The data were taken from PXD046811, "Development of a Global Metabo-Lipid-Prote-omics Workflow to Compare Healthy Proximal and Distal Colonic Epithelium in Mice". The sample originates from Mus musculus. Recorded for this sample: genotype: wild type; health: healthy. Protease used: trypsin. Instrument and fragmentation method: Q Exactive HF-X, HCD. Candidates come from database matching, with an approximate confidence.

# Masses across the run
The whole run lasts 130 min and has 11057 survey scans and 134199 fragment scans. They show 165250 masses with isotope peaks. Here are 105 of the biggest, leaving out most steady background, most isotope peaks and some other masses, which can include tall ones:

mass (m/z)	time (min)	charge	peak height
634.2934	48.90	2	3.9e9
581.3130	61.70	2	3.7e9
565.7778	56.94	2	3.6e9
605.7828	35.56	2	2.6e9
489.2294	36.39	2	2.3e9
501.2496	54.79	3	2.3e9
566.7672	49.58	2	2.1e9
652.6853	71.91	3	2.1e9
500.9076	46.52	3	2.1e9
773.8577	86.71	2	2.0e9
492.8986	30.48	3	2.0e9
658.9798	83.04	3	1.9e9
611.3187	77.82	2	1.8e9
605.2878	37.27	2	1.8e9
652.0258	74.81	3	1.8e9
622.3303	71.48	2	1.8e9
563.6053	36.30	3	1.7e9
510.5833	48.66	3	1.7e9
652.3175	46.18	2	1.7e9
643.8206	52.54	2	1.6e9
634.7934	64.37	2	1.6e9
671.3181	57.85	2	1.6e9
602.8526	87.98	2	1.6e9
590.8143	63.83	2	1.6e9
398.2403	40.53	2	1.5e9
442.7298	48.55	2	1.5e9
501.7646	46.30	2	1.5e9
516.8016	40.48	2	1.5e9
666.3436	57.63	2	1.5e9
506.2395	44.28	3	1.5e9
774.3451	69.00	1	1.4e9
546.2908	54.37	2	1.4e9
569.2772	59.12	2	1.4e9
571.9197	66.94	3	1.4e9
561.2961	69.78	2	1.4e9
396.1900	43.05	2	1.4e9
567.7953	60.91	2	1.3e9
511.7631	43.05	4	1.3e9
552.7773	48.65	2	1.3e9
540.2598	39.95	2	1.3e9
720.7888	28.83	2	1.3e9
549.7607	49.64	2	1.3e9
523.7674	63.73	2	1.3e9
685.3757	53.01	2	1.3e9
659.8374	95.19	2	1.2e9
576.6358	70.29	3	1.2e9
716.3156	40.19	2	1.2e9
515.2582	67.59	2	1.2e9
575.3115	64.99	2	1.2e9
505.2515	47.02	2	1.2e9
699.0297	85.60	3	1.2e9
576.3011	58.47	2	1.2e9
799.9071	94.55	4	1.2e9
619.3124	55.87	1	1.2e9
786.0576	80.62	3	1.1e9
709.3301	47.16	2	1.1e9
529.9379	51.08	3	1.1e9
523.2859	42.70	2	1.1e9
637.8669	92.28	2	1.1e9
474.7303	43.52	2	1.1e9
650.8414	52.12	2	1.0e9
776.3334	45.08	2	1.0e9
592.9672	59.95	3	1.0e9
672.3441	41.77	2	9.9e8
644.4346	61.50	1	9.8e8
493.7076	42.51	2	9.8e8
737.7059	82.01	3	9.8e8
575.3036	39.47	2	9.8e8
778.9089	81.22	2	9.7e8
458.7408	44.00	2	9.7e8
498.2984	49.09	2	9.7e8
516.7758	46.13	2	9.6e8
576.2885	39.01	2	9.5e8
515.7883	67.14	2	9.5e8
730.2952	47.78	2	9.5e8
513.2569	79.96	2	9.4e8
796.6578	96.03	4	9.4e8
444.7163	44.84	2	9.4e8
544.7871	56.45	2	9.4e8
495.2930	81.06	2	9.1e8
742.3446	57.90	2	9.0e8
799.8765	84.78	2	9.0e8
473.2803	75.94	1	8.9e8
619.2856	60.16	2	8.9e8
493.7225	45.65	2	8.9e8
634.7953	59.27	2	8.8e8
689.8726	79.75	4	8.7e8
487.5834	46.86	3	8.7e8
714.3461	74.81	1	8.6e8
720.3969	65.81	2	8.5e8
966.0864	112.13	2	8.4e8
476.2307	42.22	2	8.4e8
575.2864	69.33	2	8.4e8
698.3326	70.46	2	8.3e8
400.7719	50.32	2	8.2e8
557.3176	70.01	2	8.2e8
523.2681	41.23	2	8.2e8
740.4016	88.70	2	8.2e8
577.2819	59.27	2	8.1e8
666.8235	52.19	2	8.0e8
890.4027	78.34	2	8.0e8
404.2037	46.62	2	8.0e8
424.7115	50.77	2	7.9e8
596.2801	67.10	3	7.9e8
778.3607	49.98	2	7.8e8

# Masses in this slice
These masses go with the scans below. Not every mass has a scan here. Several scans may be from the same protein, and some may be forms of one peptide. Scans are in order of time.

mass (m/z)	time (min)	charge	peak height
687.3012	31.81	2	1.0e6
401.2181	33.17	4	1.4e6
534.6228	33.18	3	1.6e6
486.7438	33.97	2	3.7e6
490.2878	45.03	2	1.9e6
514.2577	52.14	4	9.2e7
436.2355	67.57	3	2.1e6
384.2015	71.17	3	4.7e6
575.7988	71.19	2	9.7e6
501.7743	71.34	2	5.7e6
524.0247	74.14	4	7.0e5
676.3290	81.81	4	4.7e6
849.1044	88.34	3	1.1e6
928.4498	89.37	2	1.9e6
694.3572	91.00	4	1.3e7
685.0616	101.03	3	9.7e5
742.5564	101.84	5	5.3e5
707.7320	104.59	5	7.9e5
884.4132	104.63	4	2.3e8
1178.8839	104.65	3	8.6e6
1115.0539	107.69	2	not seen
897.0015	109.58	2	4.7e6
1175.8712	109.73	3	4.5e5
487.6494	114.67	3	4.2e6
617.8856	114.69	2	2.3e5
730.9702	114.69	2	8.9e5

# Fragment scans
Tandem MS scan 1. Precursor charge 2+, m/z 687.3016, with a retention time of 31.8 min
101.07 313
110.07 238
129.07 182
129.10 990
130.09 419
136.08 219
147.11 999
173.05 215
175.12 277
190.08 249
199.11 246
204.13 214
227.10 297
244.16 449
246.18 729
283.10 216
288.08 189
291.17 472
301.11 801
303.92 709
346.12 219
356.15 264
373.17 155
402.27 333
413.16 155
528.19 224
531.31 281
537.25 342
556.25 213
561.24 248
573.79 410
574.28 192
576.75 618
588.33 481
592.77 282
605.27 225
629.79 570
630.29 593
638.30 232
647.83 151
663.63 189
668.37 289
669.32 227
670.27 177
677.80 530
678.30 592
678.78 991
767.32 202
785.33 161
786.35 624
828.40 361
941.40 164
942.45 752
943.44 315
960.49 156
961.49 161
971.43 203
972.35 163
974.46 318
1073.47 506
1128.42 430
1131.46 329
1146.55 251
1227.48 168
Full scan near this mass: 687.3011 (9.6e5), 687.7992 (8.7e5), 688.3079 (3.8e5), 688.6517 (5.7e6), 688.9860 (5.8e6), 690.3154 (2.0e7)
Assignment: N(+0.98)GQMNC(+57.02)HEGVVK (almost certain, 99%)
Source protein: Ribonuclease 4 (Rnase4, Q9JJH1)
Interpreted peaks: 147.11: y1; 246.18: y2; 402.27: y4; 531.31: y5; 668.37: y6; 828.40: y7; 942.45: y8; 537.25: y9²⁺; 629.79: y11²⁺; 173.05: b2; 301.11: b3; 1128.42: b10; 1227.48: b11; 129.10: y1-H2O; 130.09: y1-NH3; 592.77: y10-NH3²⁺; 283.10: b3-H2O; 528.19: b5-H2O; 678.30: precursor-H2O²⁺; 101.07: imm(Q); 110.07: imm(H); 630.29: y11²⁺ isotope

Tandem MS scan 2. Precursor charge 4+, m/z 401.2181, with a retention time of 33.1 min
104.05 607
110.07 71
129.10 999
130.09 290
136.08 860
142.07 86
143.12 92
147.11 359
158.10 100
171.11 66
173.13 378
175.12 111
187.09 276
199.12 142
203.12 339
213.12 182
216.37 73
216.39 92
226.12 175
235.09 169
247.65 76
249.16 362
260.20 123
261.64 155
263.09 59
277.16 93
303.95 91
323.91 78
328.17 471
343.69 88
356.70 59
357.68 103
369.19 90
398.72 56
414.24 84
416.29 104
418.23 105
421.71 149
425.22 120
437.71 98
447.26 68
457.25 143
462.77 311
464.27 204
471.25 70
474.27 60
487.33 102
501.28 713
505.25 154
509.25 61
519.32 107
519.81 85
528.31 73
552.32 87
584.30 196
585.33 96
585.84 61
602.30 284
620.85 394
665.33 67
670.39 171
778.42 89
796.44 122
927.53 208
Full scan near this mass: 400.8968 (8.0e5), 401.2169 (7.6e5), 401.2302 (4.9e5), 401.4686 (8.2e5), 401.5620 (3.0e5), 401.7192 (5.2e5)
Assignment: MMVANKPDKIQQAK (almost certain, 99%)
Source protein: Sorting nexin-2 (Snx2, Q9CWK8)
Interpreted peaks: 147.11: y1; 474.27: y4; 927.53: y8; 464.27: y8²⁺; 528.31: y9²⁺; 620.85: y11²⁺; 414.24: y11³⁺; 670.39: y12²⁺; 447.26: y12³⁺; 263.09: b2; 129.10: y1-H2O; 130.09: y1-NH3; 457.25: y4-NH3; 235.09: a2; 104.05: imm(M)

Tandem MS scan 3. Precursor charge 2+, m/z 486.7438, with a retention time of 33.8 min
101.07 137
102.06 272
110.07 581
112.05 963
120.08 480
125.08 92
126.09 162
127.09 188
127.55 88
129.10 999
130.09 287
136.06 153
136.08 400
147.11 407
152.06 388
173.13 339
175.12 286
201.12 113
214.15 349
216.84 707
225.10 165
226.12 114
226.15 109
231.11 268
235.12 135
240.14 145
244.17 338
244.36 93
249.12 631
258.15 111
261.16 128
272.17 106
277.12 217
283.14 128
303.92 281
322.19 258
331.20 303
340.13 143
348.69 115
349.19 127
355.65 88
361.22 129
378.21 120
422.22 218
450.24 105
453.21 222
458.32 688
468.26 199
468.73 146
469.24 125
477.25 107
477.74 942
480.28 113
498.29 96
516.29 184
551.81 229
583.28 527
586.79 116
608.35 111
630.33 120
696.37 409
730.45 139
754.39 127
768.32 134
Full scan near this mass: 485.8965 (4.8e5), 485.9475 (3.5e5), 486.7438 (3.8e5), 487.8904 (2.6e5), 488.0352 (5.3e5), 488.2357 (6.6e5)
Assignment: EFIDHSPK (almost certain, 99%)
Source protein: NADH dehydrogenase [ubiquinone] 1 beta subcomplex subunit 5, mitochondrial (Ndufb5, Q9CQH3)
Interpreted peaks: 147.11: y1; 244.17: y2; 331.20: y3; 468.26: y4; 696.37: y6; 348.69: y6²⁺; 422.22: y7²⁺; 277.12: b2; 129.10: y1-H2O; 130.09: y1-NH3; 226.15: y2-H2O; 226.12: y4-NH3²⁺; 283.14: y5-H2O²⁺; 102.06: a1; 249.12: a2; 477.74: precursor-H2O²⁺; 340.13: int DHS; 453.21: int IDHS; 110.07: imm(H); 120.08: imm(F)

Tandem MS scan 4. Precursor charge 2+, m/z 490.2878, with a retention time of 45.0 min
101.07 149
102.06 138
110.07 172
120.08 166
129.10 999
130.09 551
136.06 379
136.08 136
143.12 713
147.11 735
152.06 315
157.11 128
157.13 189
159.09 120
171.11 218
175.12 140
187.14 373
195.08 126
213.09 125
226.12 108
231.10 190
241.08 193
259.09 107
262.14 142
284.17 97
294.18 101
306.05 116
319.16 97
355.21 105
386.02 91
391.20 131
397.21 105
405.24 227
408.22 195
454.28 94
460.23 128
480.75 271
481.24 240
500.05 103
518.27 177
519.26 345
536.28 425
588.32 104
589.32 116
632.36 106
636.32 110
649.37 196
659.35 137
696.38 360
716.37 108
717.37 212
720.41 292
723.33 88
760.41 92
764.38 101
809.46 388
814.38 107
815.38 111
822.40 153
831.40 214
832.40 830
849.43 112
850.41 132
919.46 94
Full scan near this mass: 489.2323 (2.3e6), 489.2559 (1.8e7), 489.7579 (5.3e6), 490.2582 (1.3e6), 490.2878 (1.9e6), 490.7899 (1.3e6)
Assignment: GILNQVAHK (almost certain, 99%)
Source protein: Large ribosomal subunit protein uL16m (Mrpl16, Q99N93)
Interpreted peaks: 147.11: y1; 355.21: y3; 454.28: y4; 696.38: y6; 809.46: y7; 405.24: y7²⁺; 171.11: b2; 129.10: y1-H2O; 130.09: y1-NH3; 143.12: a2; 101.07: imm(Q); 110.07: imm(H)

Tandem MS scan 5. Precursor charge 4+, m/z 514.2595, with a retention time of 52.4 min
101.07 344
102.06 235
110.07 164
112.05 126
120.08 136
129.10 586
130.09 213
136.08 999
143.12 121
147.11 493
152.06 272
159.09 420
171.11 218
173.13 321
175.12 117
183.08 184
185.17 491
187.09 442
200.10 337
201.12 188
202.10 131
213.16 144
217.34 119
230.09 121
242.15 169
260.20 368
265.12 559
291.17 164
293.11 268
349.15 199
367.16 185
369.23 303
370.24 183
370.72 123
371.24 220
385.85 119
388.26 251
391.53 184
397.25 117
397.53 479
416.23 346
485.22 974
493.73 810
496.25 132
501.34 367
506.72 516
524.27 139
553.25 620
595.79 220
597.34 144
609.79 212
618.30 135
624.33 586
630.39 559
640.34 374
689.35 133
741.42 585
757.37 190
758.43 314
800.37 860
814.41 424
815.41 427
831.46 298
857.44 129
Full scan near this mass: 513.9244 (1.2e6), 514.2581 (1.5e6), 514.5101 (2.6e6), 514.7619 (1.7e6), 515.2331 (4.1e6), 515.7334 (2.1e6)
Assignment: QAAATGRSNGNVTNSYSIGGK as its M+1 isotope (about even, 55%)
Source protein: Zinc finger homeobox protein 4 (Zfhx4, Q9JJN2), if the peptide is right
Interpreted peaks: 147.11: y1; 624.33: y6; 200.10: b2; 857.44: b9; 129.10: y1-H2O; 130.09: y1-NH3; 183.08: b2-NH3; 101.07: a1; 136.08: imm(Y)

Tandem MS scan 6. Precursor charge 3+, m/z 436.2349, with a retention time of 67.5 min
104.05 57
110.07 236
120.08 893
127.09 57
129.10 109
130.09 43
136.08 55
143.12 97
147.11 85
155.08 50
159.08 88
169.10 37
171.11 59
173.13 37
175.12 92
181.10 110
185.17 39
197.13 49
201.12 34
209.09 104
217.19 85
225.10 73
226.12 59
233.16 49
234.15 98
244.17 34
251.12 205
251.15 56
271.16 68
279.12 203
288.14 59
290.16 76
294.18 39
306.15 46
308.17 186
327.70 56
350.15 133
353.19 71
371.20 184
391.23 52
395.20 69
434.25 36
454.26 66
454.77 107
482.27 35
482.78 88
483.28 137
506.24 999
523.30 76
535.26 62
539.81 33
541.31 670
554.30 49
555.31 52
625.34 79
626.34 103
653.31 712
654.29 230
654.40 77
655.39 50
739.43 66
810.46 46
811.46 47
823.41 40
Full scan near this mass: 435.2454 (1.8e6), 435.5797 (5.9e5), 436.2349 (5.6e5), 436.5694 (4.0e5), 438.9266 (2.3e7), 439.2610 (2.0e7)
Assignment: RFSDFLGLHSK (almost certain, 99%)
Source protein: Sorting nexin-2 (Snx2, Q9CWK8)
Interpreted peaks: 147.11: y1; 234.15: y2; 371.20: y3; 541.31: y5; 271.16: y5²⁺; 654.40: y6; 327.70: y6²⁺; 506.24: b4; 653.31: b5; 823.41: b7; 129.10: y1-H2O; 130.09: y1-NH3; 353.19: y3-H2O; 523.30: y5-H2O; 143.12: int LG-CO; 171.11: int LG; 225.10: int HS; 251.15: int LH; 308.17: int GLH; 395.20: int GLHS; 110.07: imm(H); 120.08: imm(F)

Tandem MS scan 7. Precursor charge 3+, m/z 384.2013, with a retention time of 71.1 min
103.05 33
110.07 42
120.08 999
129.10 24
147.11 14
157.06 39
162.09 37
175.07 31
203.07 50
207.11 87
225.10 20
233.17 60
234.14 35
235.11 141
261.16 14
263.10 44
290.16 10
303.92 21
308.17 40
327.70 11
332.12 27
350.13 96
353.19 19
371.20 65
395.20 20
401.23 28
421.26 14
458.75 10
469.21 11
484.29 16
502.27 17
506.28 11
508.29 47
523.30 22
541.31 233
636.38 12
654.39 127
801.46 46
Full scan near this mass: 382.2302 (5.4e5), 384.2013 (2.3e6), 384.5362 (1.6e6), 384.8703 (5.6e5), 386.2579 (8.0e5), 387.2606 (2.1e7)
Compared with scan 6, this peptide measures about 156.10 Da lighter. Recurring here: scan 6's y1, y2, y3, y5, y6 and y6²⁺. Moved by the same mass: that scan's b4 to 350.13 (b3 here).
Assignment: FSDFLGLHSK (almost certain, 99%)
Source protein: Sorting nexin-2 (Snx2, Q9CWK8)
Interpreted peaks: 147.11: y1; 234.14: y2; 371.20: y3; 484.29: y4; 541.31: y5; 654.39: y6; 327.70: y6²⁺; 801.46: y7; 401.23: y7²⁺; 458.75: y8²⁺; 502.27: y9²⁺; 235.11: b2; 350.13: b3; 129.10: y1-H2O; 353.19: y3-H2O; 523.30: y5-H2O; 636.38: y6-H2O; 332.12: b3-H2O; 207.11: a2; 175.07: int SD-CO; 203.07: int SD; 225.10: int HS; 233.17: int FL-CO; 261.16: int FL; 263.10: int DF; 308.17: int GLH; 395.20: int GLHS; 421.26: int LGLH; 110.07: imm(H); 120.08: imm(F)

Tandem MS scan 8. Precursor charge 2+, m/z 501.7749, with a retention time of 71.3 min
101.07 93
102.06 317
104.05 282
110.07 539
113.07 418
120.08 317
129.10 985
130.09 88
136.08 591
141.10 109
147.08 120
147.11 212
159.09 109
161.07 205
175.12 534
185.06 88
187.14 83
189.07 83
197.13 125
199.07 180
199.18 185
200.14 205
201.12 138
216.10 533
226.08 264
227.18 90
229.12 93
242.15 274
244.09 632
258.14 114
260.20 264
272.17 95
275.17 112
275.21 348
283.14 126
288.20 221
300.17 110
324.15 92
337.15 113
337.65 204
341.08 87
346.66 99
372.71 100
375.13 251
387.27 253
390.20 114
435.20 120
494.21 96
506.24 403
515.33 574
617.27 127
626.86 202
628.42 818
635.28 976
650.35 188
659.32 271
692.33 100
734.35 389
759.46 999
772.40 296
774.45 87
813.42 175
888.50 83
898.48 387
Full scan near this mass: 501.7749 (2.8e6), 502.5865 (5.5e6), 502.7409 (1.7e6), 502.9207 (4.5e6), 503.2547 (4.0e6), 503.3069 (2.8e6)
Assignment: NEMLQVLR (almost certain, 99%)
Source protein: Calcineurin B homologous protein 2 (Chp2, Q9D869)
Interpreted peaks: 175.12: y1; 288.20: y2; 387.27: y3; 515.33: y4; 628.42: y5; 759.46: y6; 888.50: y7; 244.09: b2; 375.13: b3; 226.08: b2-H2O; 216.10: a2; 101.07: imm(Q); 102.06: imm(E); 104.05: imm(M)

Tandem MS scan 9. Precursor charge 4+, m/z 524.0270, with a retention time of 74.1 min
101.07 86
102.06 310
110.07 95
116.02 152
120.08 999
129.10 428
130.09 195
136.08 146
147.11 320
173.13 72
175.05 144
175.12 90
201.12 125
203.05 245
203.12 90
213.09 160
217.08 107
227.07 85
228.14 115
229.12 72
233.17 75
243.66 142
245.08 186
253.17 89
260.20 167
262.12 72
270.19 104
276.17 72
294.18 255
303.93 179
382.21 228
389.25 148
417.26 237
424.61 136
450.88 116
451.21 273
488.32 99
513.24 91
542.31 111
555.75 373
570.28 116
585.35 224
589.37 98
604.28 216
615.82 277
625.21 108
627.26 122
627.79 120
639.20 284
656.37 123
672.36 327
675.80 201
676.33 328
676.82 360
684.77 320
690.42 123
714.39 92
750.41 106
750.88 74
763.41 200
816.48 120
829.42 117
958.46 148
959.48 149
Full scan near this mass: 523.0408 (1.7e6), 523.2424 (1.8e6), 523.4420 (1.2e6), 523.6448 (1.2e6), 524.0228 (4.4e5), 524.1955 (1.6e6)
Assignment: C(+57.02)DLHRLEEGPPVTTVLTR (highly likely, 90%)
Source protein: Pyruvate dehydrogenase E1 component subunit alpha, somatic form, mitochondrial (Pdha1, P35486)
Interpreted peaks: 175.12: y1; 276.17: y2; 389.25: y3; 488.32: y4; 589.37: y5; 690.42: y6; 555.75: b9²⁺; 604.28: b10²⁺; 102.06: imm(E); 110.07: imm(H)

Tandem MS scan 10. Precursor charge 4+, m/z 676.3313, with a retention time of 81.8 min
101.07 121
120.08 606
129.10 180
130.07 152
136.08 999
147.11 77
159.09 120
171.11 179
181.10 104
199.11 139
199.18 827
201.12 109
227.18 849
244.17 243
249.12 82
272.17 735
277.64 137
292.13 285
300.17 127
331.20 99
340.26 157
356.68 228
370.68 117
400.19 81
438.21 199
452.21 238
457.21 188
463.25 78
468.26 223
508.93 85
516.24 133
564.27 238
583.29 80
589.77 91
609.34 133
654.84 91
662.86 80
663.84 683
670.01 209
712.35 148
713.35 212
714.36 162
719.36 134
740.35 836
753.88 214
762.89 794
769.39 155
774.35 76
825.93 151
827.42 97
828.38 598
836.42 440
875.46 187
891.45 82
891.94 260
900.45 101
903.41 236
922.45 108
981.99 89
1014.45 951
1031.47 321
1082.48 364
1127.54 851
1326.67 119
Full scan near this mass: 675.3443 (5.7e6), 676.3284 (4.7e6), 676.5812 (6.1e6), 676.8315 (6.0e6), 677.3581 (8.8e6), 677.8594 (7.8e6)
Against scan 3, the neutral mass is about 1729.82 Da heavier. Shared peaks include that scan's y1, y2, y3 and y4.
Assignment: ARGDGPWYQFPTPEKEFIDHSPK (almost certain, 99%)
Source protein: NADH dehydrogenase [ubiquinone] 1 beta subcomplex subunit 5, mitochondrial (Ndufb5, Q9CQH3)
Interpreted peaks: 147.11: y1; 244.17: y2; 331.20: y3; 468.26: y4; 583.29: y5; 1326.67: y11; 663.84: y11²⁺; 714.36: y12²⁺; 762.89: y13²⁺; 508.93: y13³⁺; 836.42: y14²⁺; 900.45: y15²⁺; 981.99: y16²⁺; 400.19: b4; 457.21: b5; 277.64: b6²⁺; 740.35: b7; 370.68: b7²⁺; 903.41: b8; 452.21: b8²⁺; 1031.47: b9; 516.24: b9²⁺; 129.10: y1-H2O; 654.84: y11-H2O²⁺; 753.88: y13-H2O²⁺; 827.42: y14-H2O²⁺; 891.45: y15-H2O²⁺; 891.94: y15-NH3²⁺; 712.35: a7; 171.11: int PT-CO; 181.10: int PT-H2O; 199.11: int PT; 292.13: int YQ; 101.07: imm(Q); 120.08: imm(F); 136.08: imm(Y); 159.09: imm(W)

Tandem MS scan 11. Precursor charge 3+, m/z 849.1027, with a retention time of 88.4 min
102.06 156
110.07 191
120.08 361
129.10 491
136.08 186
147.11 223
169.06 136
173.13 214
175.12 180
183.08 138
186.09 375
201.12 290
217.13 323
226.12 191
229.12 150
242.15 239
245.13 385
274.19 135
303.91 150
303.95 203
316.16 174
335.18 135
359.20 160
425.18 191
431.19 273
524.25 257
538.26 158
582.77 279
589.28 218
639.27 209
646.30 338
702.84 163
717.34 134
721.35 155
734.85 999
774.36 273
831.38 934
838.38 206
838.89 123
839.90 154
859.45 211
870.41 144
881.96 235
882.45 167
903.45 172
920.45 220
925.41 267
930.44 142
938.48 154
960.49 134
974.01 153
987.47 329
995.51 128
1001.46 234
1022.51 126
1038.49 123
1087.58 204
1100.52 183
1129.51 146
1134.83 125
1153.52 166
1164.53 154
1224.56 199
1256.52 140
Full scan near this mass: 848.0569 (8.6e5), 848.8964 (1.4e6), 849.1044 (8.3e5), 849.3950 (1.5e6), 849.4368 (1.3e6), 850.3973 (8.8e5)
Assignment: DRMVNSNLASVEELKEIDVEVR (highly likely, 90%)
Source protein: Pyruvate dehydrogenase E1 component subunit alpha, somatic form, mitochondrial (Pdha1, P35486)
Interpreted peaks: 175.12: y1; 274.19: y2; 859.45: y7; 930.44: b8; 1001.46: b9; 1022.51: b18²⁺; 102.06: imm(E)

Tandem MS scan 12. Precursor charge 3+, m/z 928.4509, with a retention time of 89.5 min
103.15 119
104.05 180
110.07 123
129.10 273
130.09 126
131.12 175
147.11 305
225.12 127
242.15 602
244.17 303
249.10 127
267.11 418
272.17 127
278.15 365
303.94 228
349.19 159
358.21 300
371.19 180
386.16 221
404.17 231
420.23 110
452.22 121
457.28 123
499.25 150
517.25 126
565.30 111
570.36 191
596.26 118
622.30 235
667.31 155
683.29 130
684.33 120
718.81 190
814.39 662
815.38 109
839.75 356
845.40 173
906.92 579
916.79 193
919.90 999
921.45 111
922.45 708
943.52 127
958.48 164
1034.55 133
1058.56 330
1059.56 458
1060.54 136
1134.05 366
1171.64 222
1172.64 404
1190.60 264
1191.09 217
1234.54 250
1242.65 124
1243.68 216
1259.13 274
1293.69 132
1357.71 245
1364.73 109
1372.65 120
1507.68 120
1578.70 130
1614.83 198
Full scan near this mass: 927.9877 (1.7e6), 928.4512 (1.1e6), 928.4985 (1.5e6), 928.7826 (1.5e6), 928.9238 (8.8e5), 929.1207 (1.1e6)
Assignment: EHHLSEVQNMASEEKLEQVLSSMK (highly likely, 90%)
Source protein: Isocitrate dehydrogenase [NAD] subunit, mitochondrial (Idh3b, Q91VA7)
Interpreted peaks: 147.11: y1; 278.15: y2; 452.22: y4; 565.30: y5; 921.45: y8; 1034.55: y9; 1134.05: y20²⁺; 1190.60: y21²⁺; 1259.13: y22²⁺; 839.75: y22³⁺; 267.11: b2; 404.17: b3; 517.25: b4; 129.10: y1-H2O; 130.09: y1-NH3; 249.10: b2-H2O; 386.16: b3-H2O; 499.25: b4-H2O; 814.39: b7-H2O; 922.45: precursor-H2O³⁺; 104.05: imm(M); 110.07: imm(H)
Further peaks fit a co-eluting peptide: LQEQNAIDMEIIVNPK, 2+, precursor 927.98. Ions: 242.15: b2; 244.17: y2; 358.21: y3; 371.19: b3; 457.28: y4; 570.36: y5; 684.33: b6; 1058.56: y9; 1171.64: y10

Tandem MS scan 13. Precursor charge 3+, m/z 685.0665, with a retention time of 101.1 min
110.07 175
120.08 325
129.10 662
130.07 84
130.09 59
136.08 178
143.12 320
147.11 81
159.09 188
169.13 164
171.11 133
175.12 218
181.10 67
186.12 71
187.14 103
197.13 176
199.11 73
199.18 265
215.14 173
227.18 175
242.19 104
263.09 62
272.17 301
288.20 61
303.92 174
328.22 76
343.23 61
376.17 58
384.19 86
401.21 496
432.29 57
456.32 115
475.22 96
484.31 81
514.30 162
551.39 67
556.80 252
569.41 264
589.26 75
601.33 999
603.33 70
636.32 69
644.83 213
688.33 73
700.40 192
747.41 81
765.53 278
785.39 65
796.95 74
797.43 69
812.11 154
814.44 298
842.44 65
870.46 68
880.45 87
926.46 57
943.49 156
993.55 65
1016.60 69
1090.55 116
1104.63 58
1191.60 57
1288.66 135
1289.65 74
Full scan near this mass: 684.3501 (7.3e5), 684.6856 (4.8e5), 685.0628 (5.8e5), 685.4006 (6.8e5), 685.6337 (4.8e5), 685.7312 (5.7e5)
Assignment: LKTLLPVPTFENVSIPER (almost certain, 99%)
Source protein: Large ribosomal subunit protein uL16m (Mrpl16, Q99N93)
Interpreted peaks: 175.12: y1; 401.21: y3; 514.30: y4; 601.33: y5; 700.40: y6; 814.44: y7; 943.49: y8; 1090.55: y9; 1191.60: y10; 1288.66: y11; 644.83: y11²⁺; 242.19: b2; 343.23: b3; 456.32: b4; 569.41: b5; 765.53: b7; 384.19: y3-NH3; 926.46: y8-NH3; 636.32: y11-NH3²⁺; 551.39: b5-H2O; 169.13: int PV-CO; 171.11: int PT-CO; 181.10: int PT-H2O; 187.14: int TL-CO; 197.13: int PV; 199.11: int PT; 199.18: int LL-CO; 215.14: int TL; 227.18: int LL; 328.22: int TLL; 475.22: int PTFE; 589.26: int PTFEN; 688.33: int PTFENV; 120.08: imm(F)

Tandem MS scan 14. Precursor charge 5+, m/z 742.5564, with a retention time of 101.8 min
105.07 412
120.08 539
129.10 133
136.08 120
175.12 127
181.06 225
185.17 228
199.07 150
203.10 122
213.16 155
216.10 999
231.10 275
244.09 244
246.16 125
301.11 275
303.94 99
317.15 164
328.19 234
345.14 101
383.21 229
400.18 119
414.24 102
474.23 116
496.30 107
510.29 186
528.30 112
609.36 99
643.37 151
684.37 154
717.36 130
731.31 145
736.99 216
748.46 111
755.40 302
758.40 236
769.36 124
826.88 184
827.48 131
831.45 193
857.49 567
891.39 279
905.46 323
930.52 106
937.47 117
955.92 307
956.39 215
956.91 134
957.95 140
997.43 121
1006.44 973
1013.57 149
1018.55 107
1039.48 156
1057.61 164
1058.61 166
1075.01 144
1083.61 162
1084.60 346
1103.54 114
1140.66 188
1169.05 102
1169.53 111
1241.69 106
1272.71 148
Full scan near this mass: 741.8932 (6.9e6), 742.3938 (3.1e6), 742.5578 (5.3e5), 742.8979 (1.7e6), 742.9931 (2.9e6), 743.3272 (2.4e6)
Assignment: RMWPLAFGSGVGLGMAYSNC(+57.02)QHDFQAPYLLHGK (highly likely, 90%)
Source protein: MICOS complex subunit Mic10 (Micos10, Q7TNS2)
Interpreted peaks: 827.48: y7; 414.24: y7²⁺; 957.95: y16²⁺; 1039.48: y17²⁺; 1075.01: y18²⁺; 1169.05: y20²⁺; 474.23: b3; 684.37: b5; 755.40: b6; 1103.54: b10; 129.10: y1-H2O; 120.08: imm(F); 136.08: imm(Y)

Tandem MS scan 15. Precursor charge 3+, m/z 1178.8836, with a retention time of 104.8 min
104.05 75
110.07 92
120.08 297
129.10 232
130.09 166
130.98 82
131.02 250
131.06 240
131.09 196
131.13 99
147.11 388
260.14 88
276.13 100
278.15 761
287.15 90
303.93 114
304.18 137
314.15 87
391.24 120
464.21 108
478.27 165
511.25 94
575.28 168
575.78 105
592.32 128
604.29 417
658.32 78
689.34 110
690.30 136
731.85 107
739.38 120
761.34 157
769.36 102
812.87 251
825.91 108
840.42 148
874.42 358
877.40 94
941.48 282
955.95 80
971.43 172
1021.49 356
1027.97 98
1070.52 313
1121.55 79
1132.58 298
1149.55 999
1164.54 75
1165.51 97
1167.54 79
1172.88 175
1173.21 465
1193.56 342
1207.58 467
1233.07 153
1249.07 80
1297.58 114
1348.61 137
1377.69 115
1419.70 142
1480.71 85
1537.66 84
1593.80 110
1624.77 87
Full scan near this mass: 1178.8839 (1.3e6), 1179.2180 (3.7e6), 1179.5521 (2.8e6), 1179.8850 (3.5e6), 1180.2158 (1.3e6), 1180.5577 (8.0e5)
Assignment: FRC(+57.02)PEALFQPSFLGMESC(+57.02)GIHETTFNSIMK (almost certain, 99%)
Source protein: Actin, cytoplasmic 2 (Actg1, P63260) (or a close relative)
Interpreted peaks: 147.11: y1; 278.15: y2; 391.24: y3; 478.27: y4; 592.32: y5; 739.38: y6; 840.42: y7; 941.48: y8; 1070.52: y9; 1207.58: y10; 604.29: y10²⁺; 1377.69: y12; 689.34: y12²⁺; 769.36: y13²⁺; 1624.77: y14; 812.87: y14²⁺; 877.40: y15²⁺; 971.43: y17²⁺; 1027.97: y18²⁺; 1193.56: y21²⁺; 304.18: b2; 464.21: b3; 690.30: b5; 761.34: b6; 874.42: b7; 1021.49: b8; 511.25: b8²⁺; 1149.55: b9; 575.28: b9²⁺; 1480.71: b12; 1593.80: b13; 825.91: b14²⁺; 955.95: b16²⁺; 1164.54: b20²⁺; 1233.07: b21²⁺; 1297.58: b22²⁺; 129.10: y1-H2O; 130.09: y1-NH3; 260.14: y2-H2O; 1249.07: y22-NH3²⁺; 287.15: b2-NH3; 658.32: b11-H2O²⁺; 731.85: b12-H2O²⁺; 1121.55: a9; 1172.88: precursor-H2O³⁺; 1173.21: precursor-NH3³⁺; 276.13: int FQ; 104.05: imm(M); 110.07: imm(H); 120.08: imm(F)

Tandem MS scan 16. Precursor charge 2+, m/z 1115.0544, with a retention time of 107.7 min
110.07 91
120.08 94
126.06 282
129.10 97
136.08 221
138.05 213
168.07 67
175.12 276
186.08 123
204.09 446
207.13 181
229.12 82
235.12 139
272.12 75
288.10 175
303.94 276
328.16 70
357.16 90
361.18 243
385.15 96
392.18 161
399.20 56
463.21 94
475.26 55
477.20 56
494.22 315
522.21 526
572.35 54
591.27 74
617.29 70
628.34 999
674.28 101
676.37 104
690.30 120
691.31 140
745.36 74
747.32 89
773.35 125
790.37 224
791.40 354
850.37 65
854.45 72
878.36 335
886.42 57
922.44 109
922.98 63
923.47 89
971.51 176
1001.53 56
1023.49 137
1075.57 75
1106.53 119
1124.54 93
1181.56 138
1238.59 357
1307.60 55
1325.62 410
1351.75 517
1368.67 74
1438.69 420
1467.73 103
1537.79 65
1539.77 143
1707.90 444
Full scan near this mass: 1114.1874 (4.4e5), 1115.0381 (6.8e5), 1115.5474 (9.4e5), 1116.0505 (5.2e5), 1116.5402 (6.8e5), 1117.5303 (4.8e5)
Assignment: unknown

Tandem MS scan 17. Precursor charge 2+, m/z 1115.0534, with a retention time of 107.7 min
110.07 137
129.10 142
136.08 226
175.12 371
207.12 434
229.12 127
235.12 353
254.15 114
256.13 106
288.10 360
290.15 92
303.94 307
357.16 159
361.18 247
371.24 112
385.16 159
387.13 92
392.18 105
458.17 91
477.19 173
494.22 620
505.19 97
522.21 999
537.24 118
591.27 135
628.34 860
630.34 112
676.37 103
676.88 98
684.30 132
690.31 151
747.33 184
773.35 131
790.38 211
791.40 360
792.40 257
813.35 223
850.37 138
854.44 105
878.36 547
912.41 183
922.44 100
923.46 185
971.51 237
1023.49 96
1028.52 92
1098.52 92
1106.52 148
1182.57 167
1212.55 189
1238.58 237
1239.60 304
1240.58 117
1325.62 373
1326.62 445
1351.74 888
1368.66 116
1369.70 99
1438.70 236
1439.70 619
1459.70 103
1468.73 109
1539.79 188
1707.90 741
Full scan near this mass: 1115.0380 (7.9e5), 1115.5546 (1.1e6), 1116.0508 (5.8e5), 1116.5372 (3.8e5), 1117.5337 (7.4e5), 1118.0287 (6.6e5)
Assignment: no peptide assigned

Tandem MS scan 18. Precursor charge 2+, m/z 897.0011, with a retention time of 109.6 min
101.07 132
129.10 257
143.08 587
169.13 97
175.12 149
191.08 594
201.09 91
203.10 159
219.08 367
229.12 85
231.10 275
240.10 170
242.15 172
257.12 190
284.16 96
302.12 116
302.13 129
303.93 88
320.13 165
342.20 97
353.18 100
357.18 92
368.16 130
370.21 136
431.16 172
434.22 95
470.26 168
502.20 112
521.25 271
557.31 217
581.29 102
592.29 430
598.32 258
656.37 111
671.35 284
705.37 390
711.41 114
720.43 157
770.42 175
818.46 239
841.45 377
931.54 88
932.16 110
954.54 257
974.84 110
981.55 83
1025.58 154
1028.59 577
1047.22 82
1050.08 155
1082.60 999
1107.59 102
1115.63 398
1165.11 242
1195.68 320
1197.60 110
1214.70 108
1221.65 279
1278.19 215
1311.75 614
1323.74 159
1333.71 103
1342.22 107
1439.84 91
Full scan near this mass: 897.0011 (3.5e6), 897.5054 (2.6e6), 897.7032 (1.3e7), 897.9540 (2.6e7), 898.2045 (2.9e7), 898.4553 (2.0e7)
Assignment: LDLQQIGALAVNPLGDR (almost certain, 99%)
Source protein: Calcineurin B homologous protein 2 (Chp2, Q9D869)
Interpreted peaks: 175.12: y1; 557.31: y5; 671.35: y6; 770.42: y7; 841.45: y8; 954.54: y9; 1025.58: y10; 1082.60: y11; 1195.68: y12; 1323.74: y13; 229.12: b2; 342.20: b3; 470.26: b4; 598.32: b5; 711.41: b6; 581.29: b5-NH3; 242.15: int IGA; 357.18: int DLQ; 370.21: int LQQ; 101.07: imm(Q)

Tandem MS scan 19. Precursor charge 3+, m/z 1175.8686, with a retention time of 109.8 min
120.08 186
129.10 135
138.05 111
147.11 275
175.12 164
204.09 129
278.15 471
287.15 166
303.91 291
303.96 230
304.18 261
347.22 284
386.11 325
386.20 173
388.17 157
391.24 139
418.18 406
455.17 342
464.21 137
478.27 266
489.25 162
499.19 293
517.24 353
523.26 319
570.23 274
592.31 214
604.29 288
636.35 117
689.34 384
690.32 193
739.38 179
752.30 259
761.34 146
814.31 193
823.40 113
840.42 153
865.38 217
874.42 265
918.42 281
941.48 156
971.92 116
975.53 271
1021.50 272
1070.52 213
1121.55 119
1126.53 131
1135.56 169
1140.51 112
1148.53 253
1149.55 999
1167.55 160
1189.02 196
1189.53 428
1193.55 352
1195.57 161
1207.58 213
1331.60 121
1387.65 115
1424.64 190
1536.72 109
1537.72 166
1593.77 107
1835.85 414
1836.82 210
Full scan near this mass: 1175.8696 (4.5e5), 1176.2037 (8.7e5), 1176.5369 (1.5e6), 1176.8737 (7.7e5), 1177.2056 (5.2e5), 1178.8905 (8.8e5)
Relative to scan 15, the neutral mass is about 9.04 Da lighter. The peaks in common include that scan's y5, y6, y7, y8, y9, y10, y10²⁺ and y12²⁺. Moved by the same mass, divided by the ion's charge: that scan's y21²⁺ to 1189.02.
Assignment: FRC(+57.02)PEALFQPSFLGMESC(+47.98)GIHETTFNSIMK (more likely than not, 80%)
Source protein: Actin, cytoplasmic 2 (Actg1, P63260) (or a close relative), if the peptide is right
Interpreted peaks: 147.11: y1; 278.15: y2; 391.24: y3; 478.27: y4; 592.31: y5; 739.38: y6; 840.42: y7; 941.48: y8; 1070.52: y9; 1207.58: y10; 604.29: y10²⁺; 689.34: y12²⁺; 1140.51: y20²⁺; 1189.02: y21²⁺; 304.18: b2; 464.21: b3; 761.34: b6; 874.42: b7; 1021.50: b8; 1149.55: b9; 1593.77: b13; 129.10: y1-H2O; 823.40: y7-NH3; 287.15: b2-NH3; 1121.55: a9; 120.08: imm(F); 1189.53: y21²⁺ isotope

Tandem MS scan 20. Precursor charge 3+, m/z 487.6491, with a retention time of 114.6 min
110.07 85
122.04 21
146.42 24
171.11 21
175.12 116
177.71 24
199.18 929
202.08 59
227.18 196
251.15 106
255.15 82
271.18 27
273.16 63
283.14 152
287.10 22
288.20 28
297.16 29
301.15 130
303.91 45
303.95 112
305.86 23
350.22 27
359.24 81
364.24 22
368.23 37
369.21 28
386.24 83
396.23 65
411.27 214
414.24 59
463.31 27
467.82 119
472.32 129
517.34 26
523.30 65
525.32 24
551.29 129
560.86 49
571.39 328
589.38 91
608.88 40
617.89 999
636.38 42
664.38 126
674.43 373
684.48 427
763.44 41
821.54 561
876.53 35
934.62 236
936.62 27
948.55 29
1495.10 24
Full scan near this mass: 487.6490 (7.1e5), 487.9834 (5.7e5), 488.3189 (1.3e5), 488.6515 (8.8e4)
Assignment: ILGGSVLHLVLALR (almost certain, 99%)
Source protein: Ubiquitin-like protein NEDD8 (Nedd8, P29595)
Interpreted peaks: 175.12: y1; 288.20: y2; 359.24: y3; 472.32: y4; 571.39: y5; 684.48: y6; 821.54: y7; 411.27: y7²⁺; 934.62: y8; 467.82: y8²⁺; 560.86: y10²⁺; 589.38: y11²⁺; 617.89: y12²⁺; 674.43: y13²⁺; 227.18: b2; 271.18: y2-NH3; 608.88: y12-H2O²⁺; 199.18: a2; 171.11: int LG; 202.08: int GGS; 251.15: int LH; 301.15: int GGSV; 350.22: int VLH; 463.31: int VLHL; 110.07: imm(H)

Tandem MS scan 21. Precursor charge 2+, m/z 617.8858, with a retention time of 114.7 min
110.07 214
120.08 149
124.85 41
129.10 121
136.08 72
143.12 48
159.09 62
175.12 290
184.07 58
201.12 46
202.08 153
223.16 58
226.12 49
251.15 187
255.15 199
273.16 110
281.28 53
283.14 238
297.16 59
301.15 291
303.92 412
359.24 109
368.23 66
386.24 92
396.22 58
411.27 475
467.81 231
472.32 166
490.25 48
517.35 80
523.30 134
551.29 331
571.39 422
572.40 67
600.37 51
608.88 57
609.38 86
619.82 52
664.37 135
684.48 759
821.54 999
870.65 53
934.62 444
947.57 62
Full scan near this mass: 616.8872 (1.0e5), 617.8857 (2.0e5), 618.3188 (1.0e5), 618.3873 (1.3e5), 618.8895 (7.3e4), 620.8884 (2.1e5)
Relative to scan 20, the neutral mass is about 226.17 Da lighter. The two peak together, so the shorter may have broken off the longer in the ion source. Shared peaks include scan 20's y3, y4, y5, y6, y7, y7²⁺, y8 and y8²⁺.
Assignment: GGSVLHLVLALR (almost certain, 99%)
Source protein: Ubiquitin-like protein NEDD8 (Nedd8, P29595)
Interpreted peaks: 175.12: y1; 359.24: y3; 472.32: y4; 571.39: y5; 684.48: y6; 821.54: y7; 411.27: y7²⁺; 934.62: y8; 467.81: y8²⁺; 517.35: y9²⁺; 202.08: b3; 301.15: b4; 551.29: b6; 664.37: b7; 947.57: b10; 184.07: b3-H2O; 283.14: b4-H2O; 396.22: b5-H2O; 273.16: a4; 523.30: a6; 608.88: precursor-H2O²⁺; 223.16: int LH-CO; 251.15: int LH; 110.07: imm(H)

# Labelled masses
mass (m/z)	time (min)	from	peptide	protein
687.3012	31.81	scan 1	N(+0.98)GQMNC(+57.02)HEGVVK	Rnase4
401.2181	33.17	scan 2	MMVANKPDKIQQAK	Snx2
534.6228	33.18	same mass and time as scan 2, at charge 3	MMVANKPDKIQQAK	Snx2
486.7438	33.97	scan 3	EFIDHSPK	Ndufb5
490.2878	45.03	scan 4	GILNQVAHK	Mrpl16
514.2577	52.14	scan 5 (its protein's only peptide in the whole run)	QAAATGRSNGNVTNSYSIGGK as its M+1 isotope (uncertain)	Zfhx4, if the peptide is right (rests on one peptide)
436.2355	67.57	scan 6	RFSDFLGLHSK	Snx2
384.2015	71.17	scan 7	FSDFLGLHSK	Snx2
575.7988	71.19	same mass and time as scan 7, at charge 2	FSDFLGLHSK	Snx2
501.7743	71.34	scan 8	NEMLQVLR	Chp2
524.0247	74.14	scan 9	C(+57.02)DLHRLEEGPPVTTVLTR	Pdha1
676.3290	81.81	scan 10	ARGDGPWYQFPTPEKEFIDHSPK	Ndufb5
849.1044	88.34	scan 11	DRMVNSNLASVEELKEIDVEVR	Pdha1
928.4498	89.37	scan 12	EHHLSEVQNMASEEKLEQVLSSMK	Idh3b
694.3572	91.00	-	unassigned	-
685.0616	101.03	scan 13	LKTLLPVPTFENVSIPER	Mrpl16
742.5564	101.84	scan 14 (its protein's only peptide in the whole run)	RMWPLAFGSGVGLGMAYSNC(+57.02)QHDFQAPYLLHGK	Micos10 (rests on one peptide)
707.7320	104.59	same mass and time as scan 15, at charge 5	FRC(+57.02)PEALFQPSFLGMESC(+57.02)GIHETTFNSIMK	Actg1 (or a close relative)
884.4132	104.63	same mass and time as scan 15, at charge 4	FRC(+57.02)PEALFQPSFLGMESC(+57.02)GIHETTFNSIMK	Actg1 (or a close relative)
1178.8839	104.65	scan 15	FRC(+57.02)PEALFQPSFLGMESC(+57.02)GIHETTFNSIMK	Actg1 (or a close relative)
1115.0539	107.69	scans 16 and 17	unassigned	-
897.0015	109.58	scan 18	LDLQQIGALAVNPLGDR	Chp2
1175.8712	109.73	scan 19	FRC(+57.02)PEALFQPSFLGMESC(+47.98)GIHETTFNSIMK (uncertain)	Actg1 (or a close relative), if the peptide is right
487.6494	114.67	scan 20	ILGGSVLHLVLALR	Nedd8
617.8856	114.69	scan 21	GGSVLHLVLALR	Nedd8
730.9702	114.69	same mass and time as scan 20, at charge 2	ILGGSVLHLVLALR	Nedd8

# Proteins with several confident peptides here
- Scans 2, 6 and 7: 3 peptides of Sorting nexin-2 (Snx2, Q9CWK8). These scans cover residues 183-193 and 434-447 of its 519 residues.
- Scans 3 and 10: 2 peptides of NADH dehydrogenase [ubiquinone] 1 beta subcomplex subunit 5, mitochondrial (Ndufb5, Q9CQH3). These scans cover residues 162-184 of its 189 residues.
- Scans 4 and 13: 2 peptides of Large ribosomal subunit protein uL16m (Mrpl16, Q99N93). These scans cover residues 30-47 and 174-182 of its 251 residues.
- Scans 8 and 18: 2 peptides of Calcineurin B homologous protein 2 (Chp2, Q9D869). These scans cover residues 49-65 and 134-141 of its 196 residues.
- Scans 9 and 11: 2 peptides of Pyruvate dehydrogenase E1 component subunit alpha, somatic form, mitochondrial (Pdha1, P35486). These scans cover residues 41-58 and 322-343 of its 390 residues.
- Scans 20 and 21: 2 peptides of Ubiquitin-like protein NEDD8 (Nedd8, P29595). These scans cover residues 61-74 of its 81 residues.